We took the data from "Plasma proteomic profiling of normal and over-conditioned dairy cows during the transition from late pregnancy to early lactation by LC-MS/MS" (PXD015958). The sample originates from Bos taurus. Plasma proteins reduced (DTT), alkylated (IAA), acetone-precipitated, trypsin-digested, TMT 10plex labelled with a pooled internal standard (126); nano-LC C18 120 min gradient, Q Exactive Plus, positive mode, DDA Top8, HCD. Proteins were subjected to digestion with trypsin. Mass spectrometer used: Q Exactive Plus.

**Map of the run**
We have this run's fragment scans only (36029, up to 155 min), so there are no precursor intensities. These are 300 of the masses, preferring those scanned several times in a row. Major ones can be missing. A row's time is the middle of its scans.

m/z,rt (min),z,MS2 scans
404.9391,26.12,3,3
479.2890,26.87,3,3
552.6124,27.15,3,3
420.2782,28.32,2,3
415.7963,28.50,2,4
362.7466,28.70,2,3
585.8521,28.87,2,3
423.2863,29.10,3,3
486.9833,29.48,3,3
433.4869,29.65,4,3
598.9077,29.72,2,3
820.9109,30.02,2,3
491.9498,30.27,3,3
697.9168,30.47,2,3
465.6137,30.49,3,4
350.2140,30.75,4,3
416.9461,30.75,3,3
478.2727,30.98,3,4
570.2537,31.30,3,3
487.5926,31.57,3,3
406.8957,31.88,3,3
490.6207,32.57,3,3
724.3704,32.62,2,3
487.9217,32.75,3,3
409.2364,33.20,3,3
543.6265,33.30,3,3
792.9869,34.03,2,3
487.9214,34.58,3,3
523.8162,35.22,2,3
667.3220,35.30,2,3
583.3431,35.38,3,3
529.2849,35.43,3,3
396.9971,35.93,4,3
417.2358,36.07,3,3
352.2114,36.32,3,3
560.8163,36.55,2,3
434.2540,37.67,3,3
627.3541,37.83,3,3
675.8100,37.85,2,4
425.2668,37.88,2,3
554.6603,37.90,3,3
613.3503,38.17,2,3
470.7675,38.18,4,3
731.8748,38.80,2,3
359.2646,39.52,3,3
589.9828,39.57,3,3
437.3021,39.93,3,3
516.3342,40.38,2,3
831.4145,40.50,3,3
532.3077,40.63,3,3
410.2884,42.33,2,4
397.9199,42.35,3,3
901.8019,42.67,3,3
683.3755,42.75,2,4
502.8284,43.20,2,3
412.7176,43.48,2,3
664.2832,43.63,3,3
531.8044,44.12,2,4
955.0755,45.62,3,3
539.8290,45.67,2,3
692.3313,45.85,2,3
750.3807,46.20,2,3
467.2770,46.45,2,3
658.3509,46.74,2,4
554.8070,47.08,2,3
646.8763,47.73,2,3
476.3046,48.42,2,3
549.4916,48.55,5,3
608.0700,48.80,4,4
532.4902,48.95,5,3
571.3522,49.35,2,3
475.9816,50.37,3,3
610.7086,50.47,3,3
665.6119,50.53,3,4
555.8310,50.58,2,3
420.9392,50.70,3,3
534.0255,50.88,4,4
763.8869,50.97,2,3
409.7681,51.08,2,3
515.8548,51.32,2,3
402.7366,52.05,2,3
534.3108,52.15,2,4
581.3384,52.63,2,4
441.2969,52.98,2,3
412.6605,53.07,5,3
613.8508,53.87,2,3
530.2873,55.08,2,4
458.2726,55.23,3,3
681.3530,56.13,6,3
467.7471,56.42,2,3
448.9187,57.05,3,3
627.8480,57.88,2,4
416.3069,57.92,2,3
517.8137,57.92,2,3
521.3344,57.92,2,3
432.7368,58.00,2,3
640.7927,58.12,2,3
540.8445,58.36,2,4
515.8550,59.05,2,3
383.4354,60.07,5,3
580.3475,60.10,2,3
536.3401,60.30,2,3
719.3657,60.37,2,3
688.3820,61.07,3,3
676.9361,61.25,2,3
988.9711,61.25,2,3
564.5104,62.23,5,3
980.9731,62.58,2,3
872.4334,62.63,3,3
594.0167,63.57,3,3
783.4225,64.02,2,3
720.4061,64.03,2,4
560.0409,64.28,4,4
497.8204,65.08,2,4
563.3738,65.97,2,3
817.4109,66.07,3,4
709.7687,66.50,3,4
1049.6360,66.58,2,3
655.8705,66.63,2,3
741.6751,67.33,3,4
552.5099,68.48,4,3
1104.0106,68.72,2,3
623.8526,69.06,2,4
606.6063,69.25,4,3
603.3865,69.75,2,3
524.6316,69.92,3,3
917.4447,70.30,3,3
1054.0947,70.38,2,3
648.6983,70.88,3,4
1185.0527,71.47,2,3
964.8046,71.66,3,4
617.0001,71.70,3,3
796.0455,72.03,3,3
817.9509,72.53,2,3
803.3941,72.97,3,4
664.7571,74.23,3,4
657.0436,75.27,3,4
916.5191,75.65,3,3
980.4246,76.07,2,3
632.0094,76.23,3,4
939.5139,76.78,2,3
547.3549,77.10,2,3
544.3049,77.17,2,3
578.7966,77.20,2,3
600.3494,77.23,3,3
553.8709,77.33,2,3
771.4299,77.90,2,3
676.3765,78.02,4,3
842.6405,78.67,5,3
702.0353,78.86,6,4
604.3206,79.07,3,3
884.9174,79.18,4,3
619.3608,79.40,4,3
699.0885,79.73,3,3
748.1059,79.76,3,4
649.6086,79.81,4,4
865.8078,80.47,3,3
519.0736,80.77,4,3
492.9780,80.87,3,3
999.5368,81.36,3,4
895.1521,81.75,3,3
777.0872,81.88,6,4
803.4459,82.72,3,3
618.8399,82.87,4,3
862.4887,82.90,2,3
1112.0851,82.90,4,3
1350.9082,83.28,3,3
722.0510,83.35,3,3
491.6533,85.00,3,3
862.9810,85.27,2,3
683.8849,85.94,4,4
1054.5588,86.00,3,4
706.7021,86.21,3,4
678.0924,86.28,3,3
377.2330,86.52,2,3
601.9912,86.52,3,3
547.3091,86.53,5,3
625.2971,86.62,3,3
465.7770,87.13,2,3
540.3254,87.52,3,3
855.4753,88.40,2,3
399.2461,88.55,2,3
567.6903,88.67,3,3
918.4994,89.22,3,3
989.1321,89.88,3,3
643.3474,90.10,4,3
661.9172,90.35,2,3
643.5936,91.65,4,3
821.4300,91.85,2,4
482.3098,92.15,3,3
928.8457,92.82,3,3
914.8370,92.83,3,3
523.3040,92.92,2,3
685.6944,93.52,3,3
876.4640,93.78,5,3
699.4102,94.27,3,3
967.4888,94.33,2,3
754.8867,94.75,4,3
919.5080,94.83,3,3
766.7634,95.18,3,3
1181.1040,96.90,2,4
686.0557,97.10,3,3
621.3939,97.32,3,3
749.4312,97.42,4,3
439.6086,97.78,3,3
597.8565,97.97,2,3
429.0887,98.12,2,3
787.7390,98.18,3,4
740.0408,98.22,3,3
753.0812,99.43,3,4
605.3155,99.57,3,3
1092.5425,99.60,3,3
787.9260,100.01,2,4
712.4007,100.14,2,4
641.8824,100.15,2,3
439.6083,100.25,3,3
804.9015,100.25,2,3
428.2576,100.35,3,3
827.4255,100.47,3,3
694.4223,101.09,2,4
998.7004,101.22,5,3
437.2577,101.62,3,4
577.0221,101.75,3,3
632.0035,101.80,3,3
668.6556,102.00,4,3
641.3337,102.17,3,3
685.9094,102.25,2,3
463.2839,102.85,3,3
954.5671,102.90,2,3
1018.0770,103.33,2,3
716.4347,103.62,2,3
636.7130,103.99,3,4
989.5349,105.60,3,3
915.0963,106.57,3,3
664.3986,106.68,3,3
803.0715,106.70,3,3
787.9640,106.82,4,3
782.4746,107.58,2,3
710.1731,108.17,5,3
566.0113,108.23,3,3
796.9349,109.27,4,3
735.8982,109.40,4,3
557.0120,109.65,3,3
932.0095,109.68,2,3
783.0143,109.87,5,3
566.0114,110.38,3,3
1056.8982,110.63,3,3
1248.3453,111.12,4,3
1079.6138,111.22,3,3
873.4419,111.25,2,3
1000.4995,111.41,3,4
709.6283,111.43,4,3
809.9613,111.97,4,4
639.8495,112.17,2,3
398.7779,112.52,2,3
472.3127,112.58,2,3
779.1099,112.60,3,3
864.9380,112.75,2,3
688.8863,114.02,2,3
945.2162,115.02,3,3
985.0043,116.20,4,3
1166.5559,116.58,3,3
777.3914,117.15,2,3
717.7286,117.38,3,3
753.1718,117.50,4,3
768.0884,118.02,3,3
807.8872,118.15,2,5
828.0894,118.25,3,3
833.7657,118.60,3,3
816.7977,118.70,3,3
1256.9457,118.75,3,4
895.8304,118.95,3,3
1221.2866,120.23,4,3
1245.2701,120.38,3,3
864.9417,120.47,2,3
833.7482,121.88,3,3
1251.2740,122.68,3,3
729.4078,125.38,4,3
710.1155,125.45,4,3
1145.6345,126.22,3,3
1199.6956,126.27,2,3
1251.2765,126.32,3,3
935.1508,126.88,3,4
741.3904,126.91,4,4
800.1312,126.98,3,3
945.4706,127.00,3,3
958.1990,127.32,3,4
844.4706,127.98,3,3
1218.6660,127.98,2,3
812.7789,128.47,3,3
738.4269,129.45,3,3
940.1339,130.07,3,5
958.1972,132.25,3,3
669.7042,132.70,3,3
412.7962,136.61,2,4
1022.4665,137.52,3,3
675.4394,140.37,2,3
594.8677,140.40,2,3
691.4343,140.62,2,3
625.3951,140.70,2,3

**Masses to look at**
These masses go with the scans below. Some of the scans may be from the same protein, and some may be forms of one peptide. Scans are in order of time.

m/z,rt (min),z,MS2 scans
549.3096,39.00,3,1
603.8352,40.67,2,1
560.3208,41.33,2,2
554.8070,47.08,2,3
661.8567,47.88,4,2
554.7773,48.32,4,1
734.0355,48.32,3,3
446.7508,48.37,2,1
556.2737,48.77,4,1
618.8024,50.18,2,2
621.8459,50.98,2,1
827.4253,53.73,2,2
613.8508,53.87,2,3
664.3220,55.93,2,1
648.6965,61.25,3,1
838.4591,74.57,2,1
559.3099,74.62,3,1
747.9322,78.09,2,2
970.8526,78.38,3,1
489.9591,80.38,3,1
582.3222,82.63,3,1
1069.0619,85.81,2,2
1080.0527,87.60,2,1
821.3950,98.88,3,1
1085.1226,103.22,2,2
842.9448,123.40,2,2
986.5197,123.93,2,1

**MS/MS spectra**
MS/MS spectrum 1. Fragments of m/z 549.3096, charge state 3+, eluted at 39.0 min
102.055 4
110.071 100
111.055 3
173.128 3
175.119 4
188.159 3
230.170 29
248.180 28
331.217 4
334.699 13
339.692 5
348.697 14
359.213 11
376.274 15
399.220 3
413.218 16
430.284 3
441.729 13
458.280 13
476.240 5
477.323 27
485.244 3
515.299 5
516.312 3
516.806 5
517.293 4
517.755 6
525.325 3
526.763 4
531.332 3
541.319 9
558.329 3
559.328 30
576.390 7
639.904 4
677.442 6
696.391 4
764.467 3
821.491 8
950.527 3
Peak annotations:
102.055 → immonium E
110.071 → immonium H
230.170 → whole tag
331.217 → a1
339.692 → b4-H2O++
348.697 → b4++
359.213 → b1
376.274 → y1
413.218 → b5++
430.284 → a2
441.729 → b6++
458.280 → b2
476.240 → b7-H2O++
477.323 → y2
485.244 → b7++
526.763 → b8-H2O++
531.332 → a3
541.319 → b3-H2O
559.328 → b3
576.390 → y3
677.442 → y4
696.391 → b4
764.467 → y5
821.491 → y6
950.527 → y7
Proposed peptide: (tmt)-EVTHEGSTVTK(tmt)
Reliability: 0.99

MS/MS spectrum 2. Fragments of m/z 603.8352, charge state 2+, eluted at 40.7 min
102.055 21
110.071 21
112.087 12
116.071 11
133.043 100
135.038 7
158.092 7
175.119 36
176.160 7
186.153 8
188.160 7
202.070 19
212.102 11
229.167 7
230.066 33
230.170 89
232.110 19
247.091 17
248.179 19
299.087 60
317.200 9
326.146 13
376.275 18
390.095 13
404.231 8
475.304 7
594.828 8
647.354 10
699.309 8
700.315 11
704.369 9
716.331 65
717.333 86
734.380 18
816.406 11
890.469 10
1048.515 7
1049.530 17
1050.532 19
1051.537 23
Peak annotations:
112.087 → immonium R-NH3
158.092 → y1-NH3
175.119 → y1
230.170 → whole tag
317.200 → b1
404.231 → b2
475.304 → a3
594.828 → p-H2O++
647.354 → b5
704.369 → y7
734.380 → b6
890.469 → y9
Proposed peptide: (tmt)-SSVSGSLGQR
Reliability: 0.90

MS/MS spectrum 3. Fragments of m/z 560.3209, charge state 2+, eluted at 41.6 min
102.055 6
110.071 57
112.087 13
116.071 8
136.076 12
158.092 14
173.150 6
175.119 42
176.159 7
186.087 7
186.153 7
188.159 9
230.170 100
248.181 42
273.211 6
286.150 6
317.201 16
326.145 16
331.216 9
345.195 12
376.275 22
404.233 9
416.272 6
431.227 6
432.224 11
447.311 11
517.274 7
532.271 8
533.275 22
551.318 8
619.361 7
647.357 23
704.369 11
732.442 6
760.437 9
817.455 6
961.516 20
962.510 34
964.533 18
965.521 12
Against scan 2, the neutral mass is about 87.03 Da lighter. Recurring here: scan 2's b1, y1 and y7. Moved by the same mass: that scan's b6 to 647.357 (b5 here).
Peak annotations:
112.087 → immonium R-NH3
158.092 → y1-NH3
175.119 → y1
230.170 → whole tag
286.150 → y2-NH3
317.201 → b1
416.272 → b2
551.318 → p-H2O++
619.361 → a5
647.357 → b5
704.369 → y7
732.442 → a6
760.437 → b6
817.455 → b7
Proposed peptide: (tmt)-SVSGSLGQR
Reliability: 0.99

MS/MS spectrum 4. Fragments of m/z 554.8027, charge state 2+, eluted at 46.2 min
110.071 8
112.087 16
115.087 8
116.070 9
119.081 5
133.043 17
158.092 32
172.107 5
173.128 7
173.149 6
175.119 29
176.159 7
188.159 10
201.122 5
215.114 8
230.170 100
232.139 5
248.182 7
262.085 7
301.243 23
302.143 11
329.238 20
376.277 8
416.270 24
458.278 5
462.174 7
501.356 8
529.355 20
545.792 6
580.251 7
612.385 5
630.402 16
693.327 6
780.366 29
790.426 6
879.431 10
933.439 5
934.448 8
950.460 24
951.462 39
Peak annotations:
112.087 → immonium R-NH3
133.043 → immonium C(cam)
158.092 → y1-NH3
173.128 → int SI-CO
175.119 → y1
201.122 → int SI
215.114 → y2-NH3
230.170 → whole tag
232.139 → y2
262.085 → int TC(cam)
301.243 → a1
302.143 → y3-NH3
329.238 → b1
416.270 → b2
462.174 → y4-NH3
501.356 → a3
529.355 → b3
545.792 → p-H2O++
580.251 → y5
612.385 → b4-H2O
630.402 → b4
693.327 → y6
780.366 → y7
790.426 → b5
Proposed peptide: (tmt)-VSITC(cam)SGR
Reliability: 0.99

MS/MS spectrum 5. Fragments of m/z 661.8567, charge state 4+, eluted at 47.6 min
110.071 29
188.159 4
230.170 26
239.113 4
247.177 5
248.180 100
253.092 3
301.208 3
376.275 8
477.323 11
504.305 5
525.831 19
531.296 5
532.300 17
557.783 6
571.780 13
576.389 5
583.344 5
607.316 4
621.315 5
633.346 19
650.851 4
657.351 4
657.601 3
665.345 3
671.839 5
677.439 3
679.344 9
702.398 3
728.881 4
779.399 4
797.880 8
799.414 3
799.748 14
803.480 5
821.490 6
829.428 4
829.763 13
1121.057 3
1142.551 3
Against scan 1, the neutral mass is about 998.49 Da heavier. Recurring here: scan 1's y1, y2, y3, y4 and y6.
Peak annotations:
110.071 → immonium H
230.170 → whole tag
376.275 → y1
477.323 → y2
576.389 → y3
657.351 → p-H2O++++
657.601 → p-NH3++++
677.439 → y4
679.344 → b8++
728.881 → b9++
779.399 → b10++
803.480 → y6-H2O
821.490 → y6
Proposed peptide: (tmt)-SK(tmt)GSYSC(cam)EVTHEGSTVTK(tmt)
Reliability: 0.90

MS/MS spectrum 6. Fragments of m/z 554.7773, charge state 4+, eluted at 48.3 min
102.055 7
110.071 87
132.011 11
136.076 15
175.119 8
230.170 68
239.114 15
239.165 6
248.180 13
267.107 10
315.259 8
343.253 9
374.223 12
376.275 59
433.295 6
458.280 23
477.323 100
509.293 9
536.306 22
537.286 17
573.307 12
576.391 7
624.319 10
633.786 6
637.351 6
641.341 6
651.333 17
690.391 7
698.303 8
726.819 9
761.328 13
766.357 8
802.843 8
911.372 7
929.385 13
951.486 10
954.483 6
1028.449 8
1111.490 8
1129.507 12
Peak annotations: no assignments
Proposed peptide: not identified

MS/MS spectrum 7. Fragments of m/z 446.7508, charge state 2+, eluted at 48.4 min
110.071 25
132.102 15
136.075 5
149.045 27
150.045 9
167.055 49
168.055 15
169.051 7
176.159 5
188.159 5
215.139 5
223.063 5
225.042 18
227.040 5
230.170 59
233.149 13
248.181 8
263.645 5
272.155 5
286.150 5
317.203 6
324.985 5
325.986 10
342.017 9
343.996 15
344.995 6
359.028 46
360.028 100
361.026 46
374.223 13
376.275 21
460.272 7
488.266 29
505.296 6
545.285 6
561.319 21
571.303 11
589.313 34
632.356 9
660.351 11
Peak annotations:
132.102 → y1
215.139 → y2-H2O
230.170 → whole tag
233.149 → y2
317.203 → b1
374.223 → b2
460.272 → a3
488.266 → b3
561.319 → a4
571.303 → b4-H2O
589.313 → b4
632.356 → a5
660.351 → b5
Proposed peptide: (tmt)-SGNTATL
Reliability: 0.99

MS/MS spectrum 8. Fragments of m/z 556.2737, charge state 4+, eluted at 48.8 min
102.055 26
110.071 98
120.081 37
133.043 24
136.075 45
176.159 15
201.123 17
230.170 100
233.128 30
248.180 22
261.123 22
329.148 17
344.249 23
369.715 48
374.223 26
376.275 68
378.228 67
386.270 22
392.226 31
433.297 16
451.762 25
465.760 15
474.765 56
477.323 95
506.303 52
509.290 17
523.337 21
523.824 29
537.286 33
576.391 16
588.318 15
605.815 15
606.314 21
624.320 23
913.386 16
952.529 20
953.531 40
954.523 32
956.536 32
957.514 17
Against scan 5, this peptide measures about 422.33 Da lighter. Recurring here: that scan's y1, y2 and y3.
Peak annotations:
102.055 → immonium E
110.071 → immonium H
133.043 → immonium C(cam)
136.075 → immonium Y
230.170 → whole tag
374.223 → b2
376.275 → y1
477.323 → y2
509.290 → a3
537.286 → b3
576.391 → y3
605.815 → y9++
606.314 → b4-H2O
624.320 → b4
913.386 → b6
Proposed peptide: (tmt)-GSYSC(cam)EVTHEGSTVTK(tmt) and a sodium ion in place of a proton (+21.982 Da), position not fixed by the fragments
Reliability: 0.90

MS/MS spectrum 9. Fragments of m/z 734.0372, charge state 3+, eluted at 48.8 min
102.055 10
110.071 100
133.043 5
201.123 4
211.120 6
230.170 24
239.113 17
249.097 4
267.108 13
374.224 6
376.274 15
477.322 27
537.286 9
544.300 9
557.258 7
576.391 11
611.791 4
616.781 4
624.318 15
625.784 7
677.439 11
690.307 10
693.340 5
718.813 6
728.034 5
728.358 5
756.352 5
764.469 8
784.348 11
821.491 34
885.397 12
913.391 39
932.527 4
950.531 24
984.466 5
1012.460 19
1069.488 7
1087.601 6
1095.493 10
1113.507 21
Compared with scan 8, this peptide measures about 21.98 Da lighter. The peaks in common include that scan's b2, b3, b4, b6, y1, y2 and y3.
Peak annotations:
102.055 → immonium E
110.071 → immonium H
133.043 → immonium C(cam)
201.123 → int VT
211.120 → int TH-CO
230.170 → whole tag
239.113 → int TH
249.097 → int HE-H2O
267.108 → int HE
374.224 → b2
376.274 → y1
477.322 → y2
537.286 → b3
544.300 → y8++
576.391 → y3
616.781 → b9-H2O++
624.318 → b4
625.784 → b9++
677.439 → y4
690.307 → b10++
718.813 → b11++
728.034 → p-H2O+++
728.358 → p-NH3+++
756.352 → a5
764.469 → y5
784.348 → b5
821.491 → y6
885.397 → a6
913.391 → b6
932.527 → y7-H2O
950.531 → y7
984.466 → a7
1012.460 → b7
1087.601 → y8
1095.493 → b8-H2O
1113.507 → b8
Proposed peptide: (tmt)-GSYSC(cam)EVTHEGSTVTK(tmt)
Reliability: 0.99

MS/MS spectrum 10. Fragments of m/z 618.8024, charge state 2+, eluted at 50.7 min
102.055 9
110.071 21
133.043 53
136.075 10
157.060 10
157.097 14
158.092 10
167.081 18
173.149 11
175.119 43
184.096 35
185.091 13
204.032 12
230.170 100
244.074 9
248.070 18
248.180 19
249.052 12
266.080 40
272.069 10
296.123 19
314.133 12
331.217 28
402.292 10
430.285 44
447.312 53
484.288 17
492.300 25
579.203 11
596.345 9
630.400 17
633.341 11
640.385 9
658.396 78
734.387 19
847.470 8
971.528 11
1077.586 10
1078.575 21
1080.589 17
Peak annotations:
102.055 → immonium E
133.043 → immonium C(cam)
230.170 → whole tag
248.070 → y2-H2O
266.080 → y2
296.123 → int PSE-H2O
314.133 → int PSE
331.217 → b1
402.292 → a2
430.285 → b2
579.203 → y5
630.400 → a3
640.385 → b3-H2O
658.396 → b3
971.528 → b6
Proposed peptide: (tmt)-TVK(succ)PSEC(cam)S
Reliability: 0.90

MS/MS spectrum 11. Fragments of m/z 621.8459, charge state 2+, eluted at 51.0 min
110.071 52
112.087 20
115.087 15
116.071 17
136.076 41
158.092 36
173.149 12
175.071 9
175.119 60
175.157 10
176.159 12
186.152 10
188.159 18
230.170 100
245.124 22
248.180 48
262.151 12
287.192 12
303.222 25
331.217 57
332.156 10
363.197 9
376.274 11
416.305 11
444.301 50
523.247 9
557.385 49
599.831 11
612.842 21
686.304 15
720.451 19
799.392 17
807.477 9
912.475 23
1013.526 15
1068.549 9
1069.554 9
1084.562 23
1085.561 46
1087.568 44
Peak annotations:
112.087 → immonium R-NH3
136.076 → immonium Y
158.092 → y1-NH3
175.071 → int SS
175.119 → y1
230.170 → whole tag
245.124 → y2-NH3
262.151 → y2
303.222 → a1
331.217 → b1
332.156 → y3-NH3
416.305 → a2
444.301 → b2
523.247 → y5
557.385 → b3
612.842 → p-H2O++
686.304 → y6
720.451 → b4
799.392 → y7
807.477 → b5
912.475 → y8
Proposed peptide: (tmt)-TIIYSSSSR
Reliability: 0.99

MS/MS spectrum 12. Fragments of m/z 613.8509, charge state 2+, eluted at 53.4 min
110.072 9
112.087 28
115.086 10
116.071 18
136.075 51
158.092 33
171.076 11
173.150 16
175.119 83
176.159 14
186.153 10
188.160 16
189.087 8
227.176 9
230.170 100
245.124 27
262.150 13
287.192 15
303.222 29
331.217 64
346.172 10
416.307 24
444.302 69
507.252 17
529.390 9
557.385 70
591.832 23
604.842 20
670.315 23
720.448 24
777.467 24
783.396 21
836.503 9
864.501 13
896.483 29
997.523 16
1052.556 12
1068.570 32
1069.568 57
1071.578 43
Peak annotations:
112.087 → immonium R-NH3
136.075 → immonium Y
158.092 → y1-NH3
171.076 → int ST-H2O
175.119 → y1
189.087 → int ST
227.176 → int II
230.170 → whole tag
245.124 → y2-NH3
262.150 → y2
303.222 → a1
331.217 → b1
346.172 → y3-NH3
416.307 → a2
444.302 → b2
507.252 → y5
529.390 → a3
557.385 → b3
604.842 → p-H2O++
670.315 → y6
720.448 → b4
777.467 → b5
783.396 → y7
836.503 → a6
864.501 → b6
896.483 → y8
Proposed peptide: (tmt)-TIIYGSTSR
Reliability: 0.60
Not ruled out: (tmt)-TLIYGSTSR (0.35)
Mass alone cannot separate the I and L versions.

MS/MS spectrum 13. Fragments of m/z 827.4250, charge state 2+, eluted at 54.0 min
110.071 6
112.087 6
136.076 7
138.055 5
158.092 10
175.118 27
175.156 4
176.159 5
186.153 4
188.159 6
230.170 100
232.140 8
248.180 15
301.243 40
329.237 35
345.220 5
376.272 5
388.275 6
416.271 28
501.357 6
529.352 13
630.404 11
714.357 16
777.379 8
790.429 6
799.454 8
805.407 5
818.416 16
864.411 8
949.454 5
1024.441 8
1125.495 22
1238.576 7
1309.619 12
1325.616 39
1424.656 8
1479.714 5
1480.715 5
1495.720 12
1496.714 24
Peak annotations:
112.087 → immonium R-NH3
158.092 → y1-NH3
175.118 → y1
230.170 → whole tag
232.140 → y2
301.243 → a1
329.237 → b1
345.220 → y3
388.275 → a2
416.271 → b2
501.357 → a3
529.352 → b3
630.404 → b4
777.379 → y8
790.429 → b5
818.416 → p-H2O++
864.411 → y9
1024.441 → y10
1125.495 → y11
1238.576 → y12
1309.619 → b11
1325.616 → y13
1479.714 → b13
1480.715 → b13 isotope
Proposed peptide: (tmt)-VSITC(cam)SGSSSNIGR
Reliability: 0.99

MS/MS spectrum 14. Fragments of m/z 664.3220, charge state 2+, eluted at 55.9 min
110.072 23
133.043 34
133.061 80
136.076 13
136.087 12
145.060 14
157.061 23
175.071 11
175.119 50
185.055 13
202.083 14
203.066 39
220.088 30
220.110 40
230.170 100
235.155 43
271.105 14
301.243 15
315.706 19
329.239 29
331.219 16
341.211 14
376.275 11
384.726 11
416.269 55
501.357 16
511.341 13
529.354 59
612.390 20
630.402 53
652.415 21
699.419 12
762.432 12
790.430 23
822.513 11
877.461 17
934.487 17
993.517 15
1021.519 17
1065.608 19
Relative to scan 13, this peptide measures about 326.21 Da lighter. The peaks in common include scan 13's b1, b2, b3, b4 and b5.
Peak annotations:
133.043 → immonium C(cam)
133.061 → y1
145.060 → int SG
157.061 → int SS-H2O
175.071 → int SS
202.083 → y2-H2O
203.066 → y2-NH3
230.170 → whole tag
301.243 → a1
329.239 → b1
416.269 → b2
501.357 → a3
511.341 → b3-H2O
529.354 → b3
612.390 → b4-H2O
630.402 → b4
762.432 → a5
790.430 → b5
877.461 → b6
934.487 → b7
993.517 → a8
1021.519 → b8
Proposed peptide: (tmt)-VSITC(cam)SGSSSN
Reliability: 0.99

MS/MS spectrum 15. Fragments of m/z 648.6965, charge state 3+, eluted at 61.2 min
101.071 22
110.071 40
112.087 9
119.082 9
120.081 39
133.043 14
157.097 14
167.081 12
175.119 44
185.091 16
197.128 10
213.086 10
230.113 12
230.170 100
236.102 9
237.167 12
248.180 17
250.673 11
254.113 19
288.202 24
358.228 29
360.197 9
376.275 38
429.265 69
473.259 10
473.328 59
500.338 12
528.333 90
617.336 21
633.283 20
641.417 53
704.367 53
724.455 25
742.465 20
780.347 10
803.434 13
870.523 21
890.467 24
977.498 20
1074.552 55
Relative to scan 2, the neutral mass is about 737.41 Da heavier. Recurring here: that scan's y1, y7 and y9.
Peak annotations:
101.071 → immonium Q
112.087 → immonium R-NH3
157.097 → int PS-CO
167.081 → int PS-H2O
175.119 → y1
185.091 → int PS
230.113 → int TQ
230.170 → whole tag
358.228 → b1
360.197 → y3
429.265 → b2
500.338 → a3
528.333 → b3
617.336 → y6
641.417 → b4
704.367 → y7
724.455 → b5-H2O
742.465 → b5
803.434 → y8
870.523 → b6
890.467 → y9
977.498 → y10
1074.552 → y11
Proposed peptide: (tmt)-QAVLTQPSSVSGSLGQR
Reliability: 0.99

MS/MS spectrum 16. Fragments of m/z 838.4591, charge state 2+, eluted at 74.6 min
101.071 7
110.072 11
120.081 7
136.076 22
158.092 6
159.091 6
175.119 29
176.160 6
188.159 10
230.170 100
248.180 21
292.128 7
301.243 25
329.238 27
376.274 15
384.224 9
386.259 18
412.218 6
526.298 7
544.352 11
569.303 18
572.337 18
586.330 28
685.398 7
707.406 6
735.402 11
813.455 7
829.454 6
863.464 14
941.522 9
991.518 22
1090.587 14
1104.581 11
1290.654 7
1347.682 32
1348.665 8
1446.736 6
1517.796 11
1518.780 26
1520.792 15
Peak annotations:
101.071 → immonium Q
136.076 → immonium Y
158.092 → y1-NH3
159.091 → immonium W
175.119 → y1
230.170 → whole tag
292.128 → int YQ
301.243 → a1
329.238 → b1
386.259 → b2
412.218 → int PGSGL
569.303 → y6-NH3
572.337 → b3
586.330 → y6
685.398 → y7
707.406 → a4
735.402 → b4
813.455 → y8
829.454 → p-H2O++
863.464 → b5
941.522 → y9
991.518 → b6
1090.587 → b7
1104.581 → y10
1290.654 → y11
1347.682 → y12
Proposed peptide: (tmt)-VGWYQQVPGSGLR
Reliability: 0.99

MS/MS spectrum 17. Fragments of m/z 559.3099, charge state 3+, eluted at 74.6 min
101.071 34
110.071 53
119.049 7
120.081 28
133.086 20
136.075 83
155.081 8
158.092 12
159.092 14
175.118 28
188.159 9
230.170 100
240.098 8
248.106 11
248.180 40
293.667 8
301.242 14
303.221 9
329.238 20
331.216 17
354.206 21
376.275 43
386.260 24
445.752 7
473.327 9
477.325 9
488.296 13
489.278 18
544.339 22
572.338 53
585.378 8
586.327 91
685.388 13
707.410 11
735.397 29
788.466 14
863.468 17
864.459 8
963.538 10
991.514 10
Same neutral mass as scan 16, at another charge and at about the same time. The peaks in common include that scan's b2, b3, b4, b5, b6, y1, y6 and y7.
Peak annotations:
101.071 → immonium Q
136.075 → immonium Y
155.081 → int PG
158.092 → y1-NH3
159.092 → immonium W
175.118 → y1
230.170 → whole tag
293.667 → y6++
301.242 → a1
329.238 → b1
386.260 → b2
489.278 → y5
544.339 → a3
572.338 → b3
586.327 → y6
685.388 → y7
707.410 → a4
735.397 → b4
863.468 → b5
991.514 → b6
Proposed peptide: (tmt)-VGWYQQVPGSGLR
Reliability: 0.99

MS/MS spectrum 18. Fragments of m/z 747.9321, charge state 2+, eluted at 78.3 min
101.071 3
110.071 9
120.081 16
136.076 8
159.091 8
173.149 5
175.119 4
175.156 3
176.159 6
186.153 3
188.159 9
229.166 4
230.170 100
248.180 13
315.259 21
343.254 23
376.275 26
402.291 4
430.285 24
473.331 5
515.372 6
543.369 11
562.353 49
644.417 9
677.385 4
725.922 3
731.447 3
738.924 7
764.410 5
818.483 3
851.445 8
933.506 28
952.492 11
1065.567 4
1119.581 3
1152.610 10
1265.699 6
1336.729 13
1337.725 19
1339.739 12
Peak annotations:
159.091 → immonium W
230.170 → whole tag
315.259 → a1
343.254 → b1
376.275 → y1
402.291 → a2
430.285 → b2
515.372 → a3
543.369 → b3
562.353 → y2
644.417 → b4
677.385 → y3
731.447 → b5
738.924 → p-H2O++
764.410 → y4
818.483 → b6
851.445 → y5
933.506 → b7
952.492 → y6
1065.567 → y7
1119.581 → b8
1152.610 → y8
Proposed peptide: (tmt)-LSLTSSDWK(tmt)
Reliability: 0.99

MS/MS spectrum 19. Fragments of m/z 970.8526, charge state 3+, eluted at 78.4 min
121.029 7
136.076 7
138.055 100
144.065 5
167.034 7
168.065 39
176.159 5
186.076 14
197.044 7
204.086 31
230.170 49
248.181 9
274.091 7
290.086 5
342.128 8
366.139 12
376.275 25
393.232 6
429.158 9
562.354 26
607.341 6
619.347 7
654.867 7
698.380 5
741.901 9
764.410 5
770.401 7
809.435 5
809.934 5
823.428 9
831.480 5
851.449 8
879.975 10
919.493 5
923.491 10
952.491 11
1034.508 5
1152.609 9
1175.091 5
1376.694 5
Against scan 18, the neutral mass is about 1415.69 Da heavier. Recurring here: scan 18's y1, y2, y4, y5, y6 and y8.
Peak annotations:
136.076 → immonium Y
230.170 → whole tag
376.275 → y1
562.354 → y2
619.347 → b7++
654.867 → b8++
698.380 → b9++
741.901 → b10++
764.410 → y4
823.428 → b11++
851.449 → y5
879.975 → b12++
923.491 → b13++
952.491 → y6
1152.609 → y8
1175.091 → b18++
Proposed peptide: (tmt)-QSNSK(tmt)YAASSYLSLTSSDWK(tmt)
Reliability: 0.99

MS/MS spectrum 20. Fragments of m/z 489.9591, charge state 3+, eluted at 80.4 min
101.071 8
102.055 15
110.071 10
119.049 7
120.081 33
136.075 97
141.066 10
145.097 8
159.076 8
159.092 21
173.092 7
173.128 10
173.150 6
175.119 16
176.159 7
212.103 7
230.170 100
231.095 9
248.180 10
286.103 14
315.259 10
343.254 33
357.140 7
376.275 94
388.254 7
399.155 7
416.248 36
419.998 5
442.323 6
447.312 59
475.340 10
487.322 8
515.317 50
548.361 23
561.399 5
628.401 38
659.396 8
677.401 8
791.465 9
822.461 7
Peak annotations:
102.055 → immonium E
136.075 → immonium Y
145.097 → int TA-CO
159.092 → immonium W
173.092 → int TA
230.170 → whole tag
376.275 → y1
388.254 → a1
416.248 → b1
447.312 → y2
487.322 → a2
515.317 → b2
548.361 → y3
628.401 → b3
659.396 → y4-H2O
677.401 → y4
791.465 → b4
822.461 → y5-H2O
Proposed peptide: (tmt)-WVLYETAK(tmt)
Reliability: 0.99

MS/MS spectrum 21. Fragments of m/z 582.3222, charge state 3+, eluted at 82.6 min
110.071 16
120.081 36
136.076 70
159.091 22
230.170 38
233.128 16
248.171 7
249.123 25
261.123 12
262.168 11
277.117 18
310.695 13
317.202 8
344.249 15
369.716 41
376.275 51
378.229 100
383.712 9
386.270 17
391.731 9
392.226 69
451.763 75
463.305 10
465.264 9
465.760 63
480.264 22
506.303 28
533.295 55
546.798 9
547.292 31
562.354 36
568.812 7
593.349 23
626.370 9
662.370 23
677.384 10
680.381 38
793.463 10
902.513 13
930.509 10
Against scan 18, the neutral mass is about 250.10 Da heavier. Shared peaks include that scan's y1, y2 and y3. Shifted by that mass: scan 18's b1 to 593.349 (b3 here), b2 to 680.381 (b4 here), b3 to 793.463 (b5 here).
Peak annotations:
136.076 → immonium Y
159.091 → immonium W
230.170 → whole tag
317.202 → b1
376.275 → y1
480.264 → b2
533.295 → y7++
562.354 → y2
593.349 → b3
662.370 → b4-H2O
677.384 → y3
680.381 → b4
793.463 → b5
Proposed peptide: (tmt)-SYLSLTSSDWK(tmt)
Reliability: 0.99

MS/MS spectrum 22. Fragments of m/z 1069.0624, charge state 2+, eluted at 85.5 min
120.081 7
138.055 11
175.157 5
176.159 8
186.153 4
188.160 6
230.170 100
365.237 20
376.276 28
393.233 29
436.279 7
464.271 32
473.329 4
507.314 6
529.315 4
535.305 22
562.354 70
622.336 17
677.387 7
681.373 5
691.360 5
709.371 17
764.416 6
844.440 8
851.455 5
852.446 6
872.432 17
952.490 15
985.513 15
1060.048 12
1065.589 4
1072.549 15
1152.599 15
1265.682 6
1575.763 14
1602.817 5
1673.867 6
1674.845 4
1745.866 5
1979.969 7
Compared with scan 21, the neutral mass is about 392.17 Da heavier. Shared peaks include scan 21's y1, y2 and y3. Shifted by that mass: scan 21's b1 to 709.371 (b5 here), b2 to 872.432 (b6 here), b3 to 985.513 (b7 here), b4 to 1072.549 (b8 here).
Peak annotations:
230.170 → whole tag
365.237 → a1
376.276 → y1
393.233 → b1
436.279 → a2
464.271 → b2
507.314 → a3
535.305 → b3
562.354 → y2
622.336 → b4
677.387 → y3
681.373 → a5
691.360 → b5-H2O
709.371 → b5
764.416 → y4
844.440 → a6
851.455 → y5
872.432 → b6
952.490 → y6
985.513 → b7
1060.048 → p-H2O++
1065.589 → y7
1072.549 → b8
1152.599 → y8
1265.682 → y9
1575.763 → b13
1602.817 → y12
1673.867 → y13
Proposed peptide: (tmt)-YAASSYLSLTSSDWK(tmt)
Reliability: 0.99

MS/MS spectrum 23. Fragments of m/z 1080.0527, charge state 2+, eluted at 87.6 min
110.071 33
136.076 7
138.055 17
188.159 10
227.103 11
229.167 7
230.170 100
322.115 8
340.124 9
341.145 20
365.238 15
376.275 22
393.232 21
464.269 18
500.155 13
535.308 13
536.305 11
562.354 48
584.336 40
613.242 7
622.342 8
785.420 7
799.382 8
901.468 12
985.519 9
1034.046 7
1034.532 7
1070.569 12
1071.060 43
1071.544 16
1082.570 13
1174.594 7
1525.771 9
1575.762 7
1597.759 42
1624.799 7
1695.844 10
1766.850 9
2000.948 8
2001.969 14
Relative to scan 22, this peptide measures about 21.98 Da heavier. Recurring here: that scan's b1, b2, b3, b4, b7, y1 and y2. Moved by the same mass: that scan's b13 to 1597.759, y8 to 1174.594, y12 to 1624.799, y13 to 1695.844.
Peak annotations:
136.076 → immonium Y
230.170 → whole tag
365.238 → a1
376.275 → y1
393.232 → b1
464.269 → b2
535.308 → b3
562.354 → y2
622.342 → b4
985.519 → b7
1071.060 → p-H2O++
1071.544 → p-NH3++
1174.594 → y8
1597.759 → b13
1624.799 → y12
1695.844 → y13
1766.850 → y14
Proposed peptide: (tmt)-YAASSYLSLTSSDWK(tmt), carrying a sodium ion in place of a proton (+21.982 Da) at an undetermined site
Reliability: 0.90

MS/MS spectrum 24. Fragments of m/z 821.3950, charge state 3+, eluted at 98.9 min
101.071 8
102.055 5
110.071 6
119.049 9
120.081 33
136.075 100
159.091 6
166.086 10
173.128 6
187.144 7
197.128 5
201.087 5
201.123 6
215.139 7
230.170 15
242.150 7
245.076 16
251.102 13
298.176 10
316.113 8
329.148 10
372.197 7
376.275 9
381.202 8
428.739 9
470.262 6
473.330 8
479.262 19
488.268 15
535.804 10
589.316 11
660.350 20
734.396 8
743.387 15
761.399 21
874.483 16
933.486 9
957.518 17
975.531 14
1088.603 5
Compared with scan 7, the neutral mass is about 1569.68 Da heavier. Shared peaks include that scan's b3, b4 and b5.
Peak annotations:
101.071 → immonium Q
102.055 → immonium E
120.081 → immonium F
136.075 → immonium Y
166.086 → y1
173.128 → int IS-CO
187.144 → int TL-CO
197.128 → int TL-H2O
201.087 → int AE
201.123 → int IS
215.139 → int TL
230.170 → whole tag
242.150 → int LQ
245.076 → int ED
316.113 → int AED
329.148 → y2
470.262 → b3-H2O
488.268 → b3
589.316 → b4
660.350 → b5
743.387 → b6-H2O
761.399 → b6
874.483 → b7
957.518 → b8-H2O
975.531 → b8
1088.603 → b9
Proposed peptide: (tmt)-SGNTATLTISSLQAEDEADYF
Reliability: 0.90

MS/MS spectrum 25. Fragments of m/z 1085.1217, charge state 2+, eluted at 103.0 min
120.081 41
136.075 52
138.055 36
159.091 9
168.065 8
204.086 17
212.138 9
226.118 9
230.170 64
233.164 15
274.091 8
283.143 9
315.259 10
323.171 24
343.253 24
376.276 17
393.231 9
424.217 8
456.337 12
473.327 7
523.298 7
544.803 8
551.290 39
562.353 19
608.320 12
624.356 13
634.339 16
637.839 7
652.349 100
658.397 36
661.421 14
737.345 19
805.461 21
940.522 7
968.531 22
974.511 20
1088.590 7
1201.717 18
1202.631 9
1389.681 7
Peak annotations:
120.081 → immonium F
136.075 → immonium Y
159.091 → immonium W
230.170 → whole tag
315.259 → a1
343.253 → b1
376.276 → y1
456.337 → b2
562.353 → y2
658.397 → b4
661.421 → y3
805.461 → b5
968.531 → b6
1201.717 → y9
Proposed peptide: (tmt)-LISDFYPGSVTVVWK(tmt)
Reliability: 0.99

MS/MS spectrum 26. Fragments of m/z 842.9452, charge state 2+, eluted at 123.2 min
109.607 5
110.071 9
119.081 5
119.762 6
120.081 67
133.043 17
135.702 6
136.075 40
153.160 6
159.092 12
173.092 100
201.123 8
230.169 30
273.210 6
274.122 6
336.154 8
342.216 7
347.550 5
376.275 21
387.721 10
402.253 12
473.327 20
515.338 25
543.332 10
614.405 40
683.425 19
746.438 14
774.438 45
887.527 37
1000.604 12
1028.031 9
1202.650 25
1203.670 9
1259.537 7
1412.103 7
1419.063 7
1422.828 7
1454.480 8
Peak annotations:
120.081 → immonium F
133.043 → immonium C(cam)
136.075 → immonium Y
173.092 → y2
201.123 → int IS
230.169 → whole tag
273.210 → a1
274.122 → int C(cam)L
336.154 → y3
402.253 → b2
515.338 → b3
614.405 → b4
746.438 → a5
774.438 → b5
887.527 → b6
1000.604 → b7
1202.650 → b9
Proposed peptide: (tmt)-ATLVC(cam)LISDFYPG
Reliability: 0.99

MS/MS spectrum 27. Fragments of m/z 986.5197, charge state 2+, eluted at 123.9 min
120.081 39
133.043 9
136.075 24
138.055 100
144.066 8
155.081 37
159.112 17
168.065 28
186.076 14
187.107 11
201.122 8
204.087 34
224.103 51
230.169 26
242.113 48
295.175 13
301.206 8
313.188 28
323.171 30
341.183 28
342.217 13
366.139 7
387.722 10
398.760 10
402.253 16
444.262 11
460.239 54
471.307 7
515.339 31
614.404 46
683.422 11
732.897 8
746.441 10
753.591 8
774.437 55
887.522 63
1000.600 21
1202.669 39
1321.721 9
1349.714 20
Against scan 26, this peptide measures about 287.15 Da heavier. Shared peaks include that scan's b2, b3, b4, b5, b6, b7 and b9. Moved by the same mass: scan 26's y2 to 460.239 (y5 here).
Peak annotations:
120.081 → immonium F
133.043 → immonium C(cam)
136.075 → immonium Y
155.081 → int PG
159.112 → int SV-CO
187.107 → int SV
201.122 → y2-H2O
224.103 → int PGS-H2O
230.169 → whole tag
242.113 → int PGS
301.206 → b1
341.183 → int PGSV
402.253 → b2
460.239 → y5
515.339 → b3
614.404 → b4
746.441 → a5
774.437 → b5
887.522 → b6
1000.600 → b7
1202.669 → b9
1349.714 → b10
Proposed peptide: (tmt)-ATLVC(cam)LISDFYPGSVT
Reliability: 0.99

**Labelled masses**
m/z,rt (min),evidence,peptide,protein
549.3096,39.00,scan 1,(tmt)-EVTHEGSTVTK(tmt),IGL@
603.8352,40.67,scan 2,(tmt)-SSVSGSLGQR,IGL@
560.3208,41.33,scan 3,(tmt)-SVSGSLGQR,IGL@
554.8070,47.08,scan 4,(tmt)-VSITC(cam)SGR,a variant or close relative of IGL@
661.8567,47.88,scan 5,(tmt)-SK(tmt)GSYSC(cam)EVTHEGSTVTK(tmt),IGL@
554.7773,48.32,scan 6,unknown,-
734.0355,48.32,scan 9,(tmt)-GSYSC(cam)EVTHEGSTVTK(tmt),IGL@
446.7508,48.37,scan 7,(tmt)-SGNTATL,IGL@
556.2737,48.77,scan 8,(tmt)-GSYSC(cam)EVTHEGSTVTK(tmt) with a sodium ion in place of a proton (+21.982 Da) (unlocalised),IGL@
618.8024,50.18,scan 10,(tmt)-TVK(succ)PSEC(cam)S,IGL@
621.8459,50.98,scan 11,(tmt)-TIIYSSSSR,IGL@
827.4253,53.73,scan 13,(tmt)-VSITC(cam)SGSSSNIGR,IGL@
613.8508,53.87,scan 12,(tmt)-TIIYGSTSR (I or L uncertain),a variant or close relative of IGL@
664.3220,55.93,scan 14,(tmt)-VSITC(cam)SGSSSN,IGL@
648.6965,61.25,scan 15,(tmt)-QAVLTQPSSVSGSLGQR,IGL@
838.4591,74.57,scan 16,(tmt)-VGWYQQVPGSGLR,IGL@
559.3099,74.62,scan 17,(tmt)-VGWYQQVPGSGLR,IGL@
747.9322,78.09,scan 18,(tmt)-LSLTSSDWK(tmt),IGL@
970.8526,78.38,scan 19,(tmt)-QSNSK(tmt)YAASSYLSLTSSDWK(tmt),IGL@
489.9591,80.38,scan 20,(tmt)-WVLYETAK(tmt),ApoN
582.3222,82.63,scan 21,(tmt)-SYLSLTSSDWK(tmt),IGL@
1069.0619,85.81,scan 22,(tmt)-YAASSYLSLTSSDWK(tmt),IGL@
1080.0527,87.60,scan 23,"(tmt)-YAASSYLSLTSSDWK(tmt) and a sodium ion in place of a proton (+21.982 Da), position not fixed by the fragments",IGL@
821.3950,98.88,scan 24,(tmt)-SGNTATLTISSLQAEDEADYF,IGL@
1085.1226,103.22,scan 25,(tmt)-LISDFYPGSVTVVWK(tmt),IGL@
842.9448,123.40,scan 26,(tmt)-ATLVC(cam)LISDFYPG,IGL@
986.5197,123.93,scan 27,(tmt)-ATLVC(cam)LISDFYPGSVT,IGL@

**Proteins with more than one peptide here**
- Scans 1, 2, 3, 4, 5, 7, 8, 9, 10, 11, 12, 13, 14, 15, 16, 17, 18, 19, 21, 22, 23, 24, 25, 26 and 27: 22 peptides of Immunoglobulin light chain, lambda gene cluster (IGL@, Q1RMN8) or of its close relatives.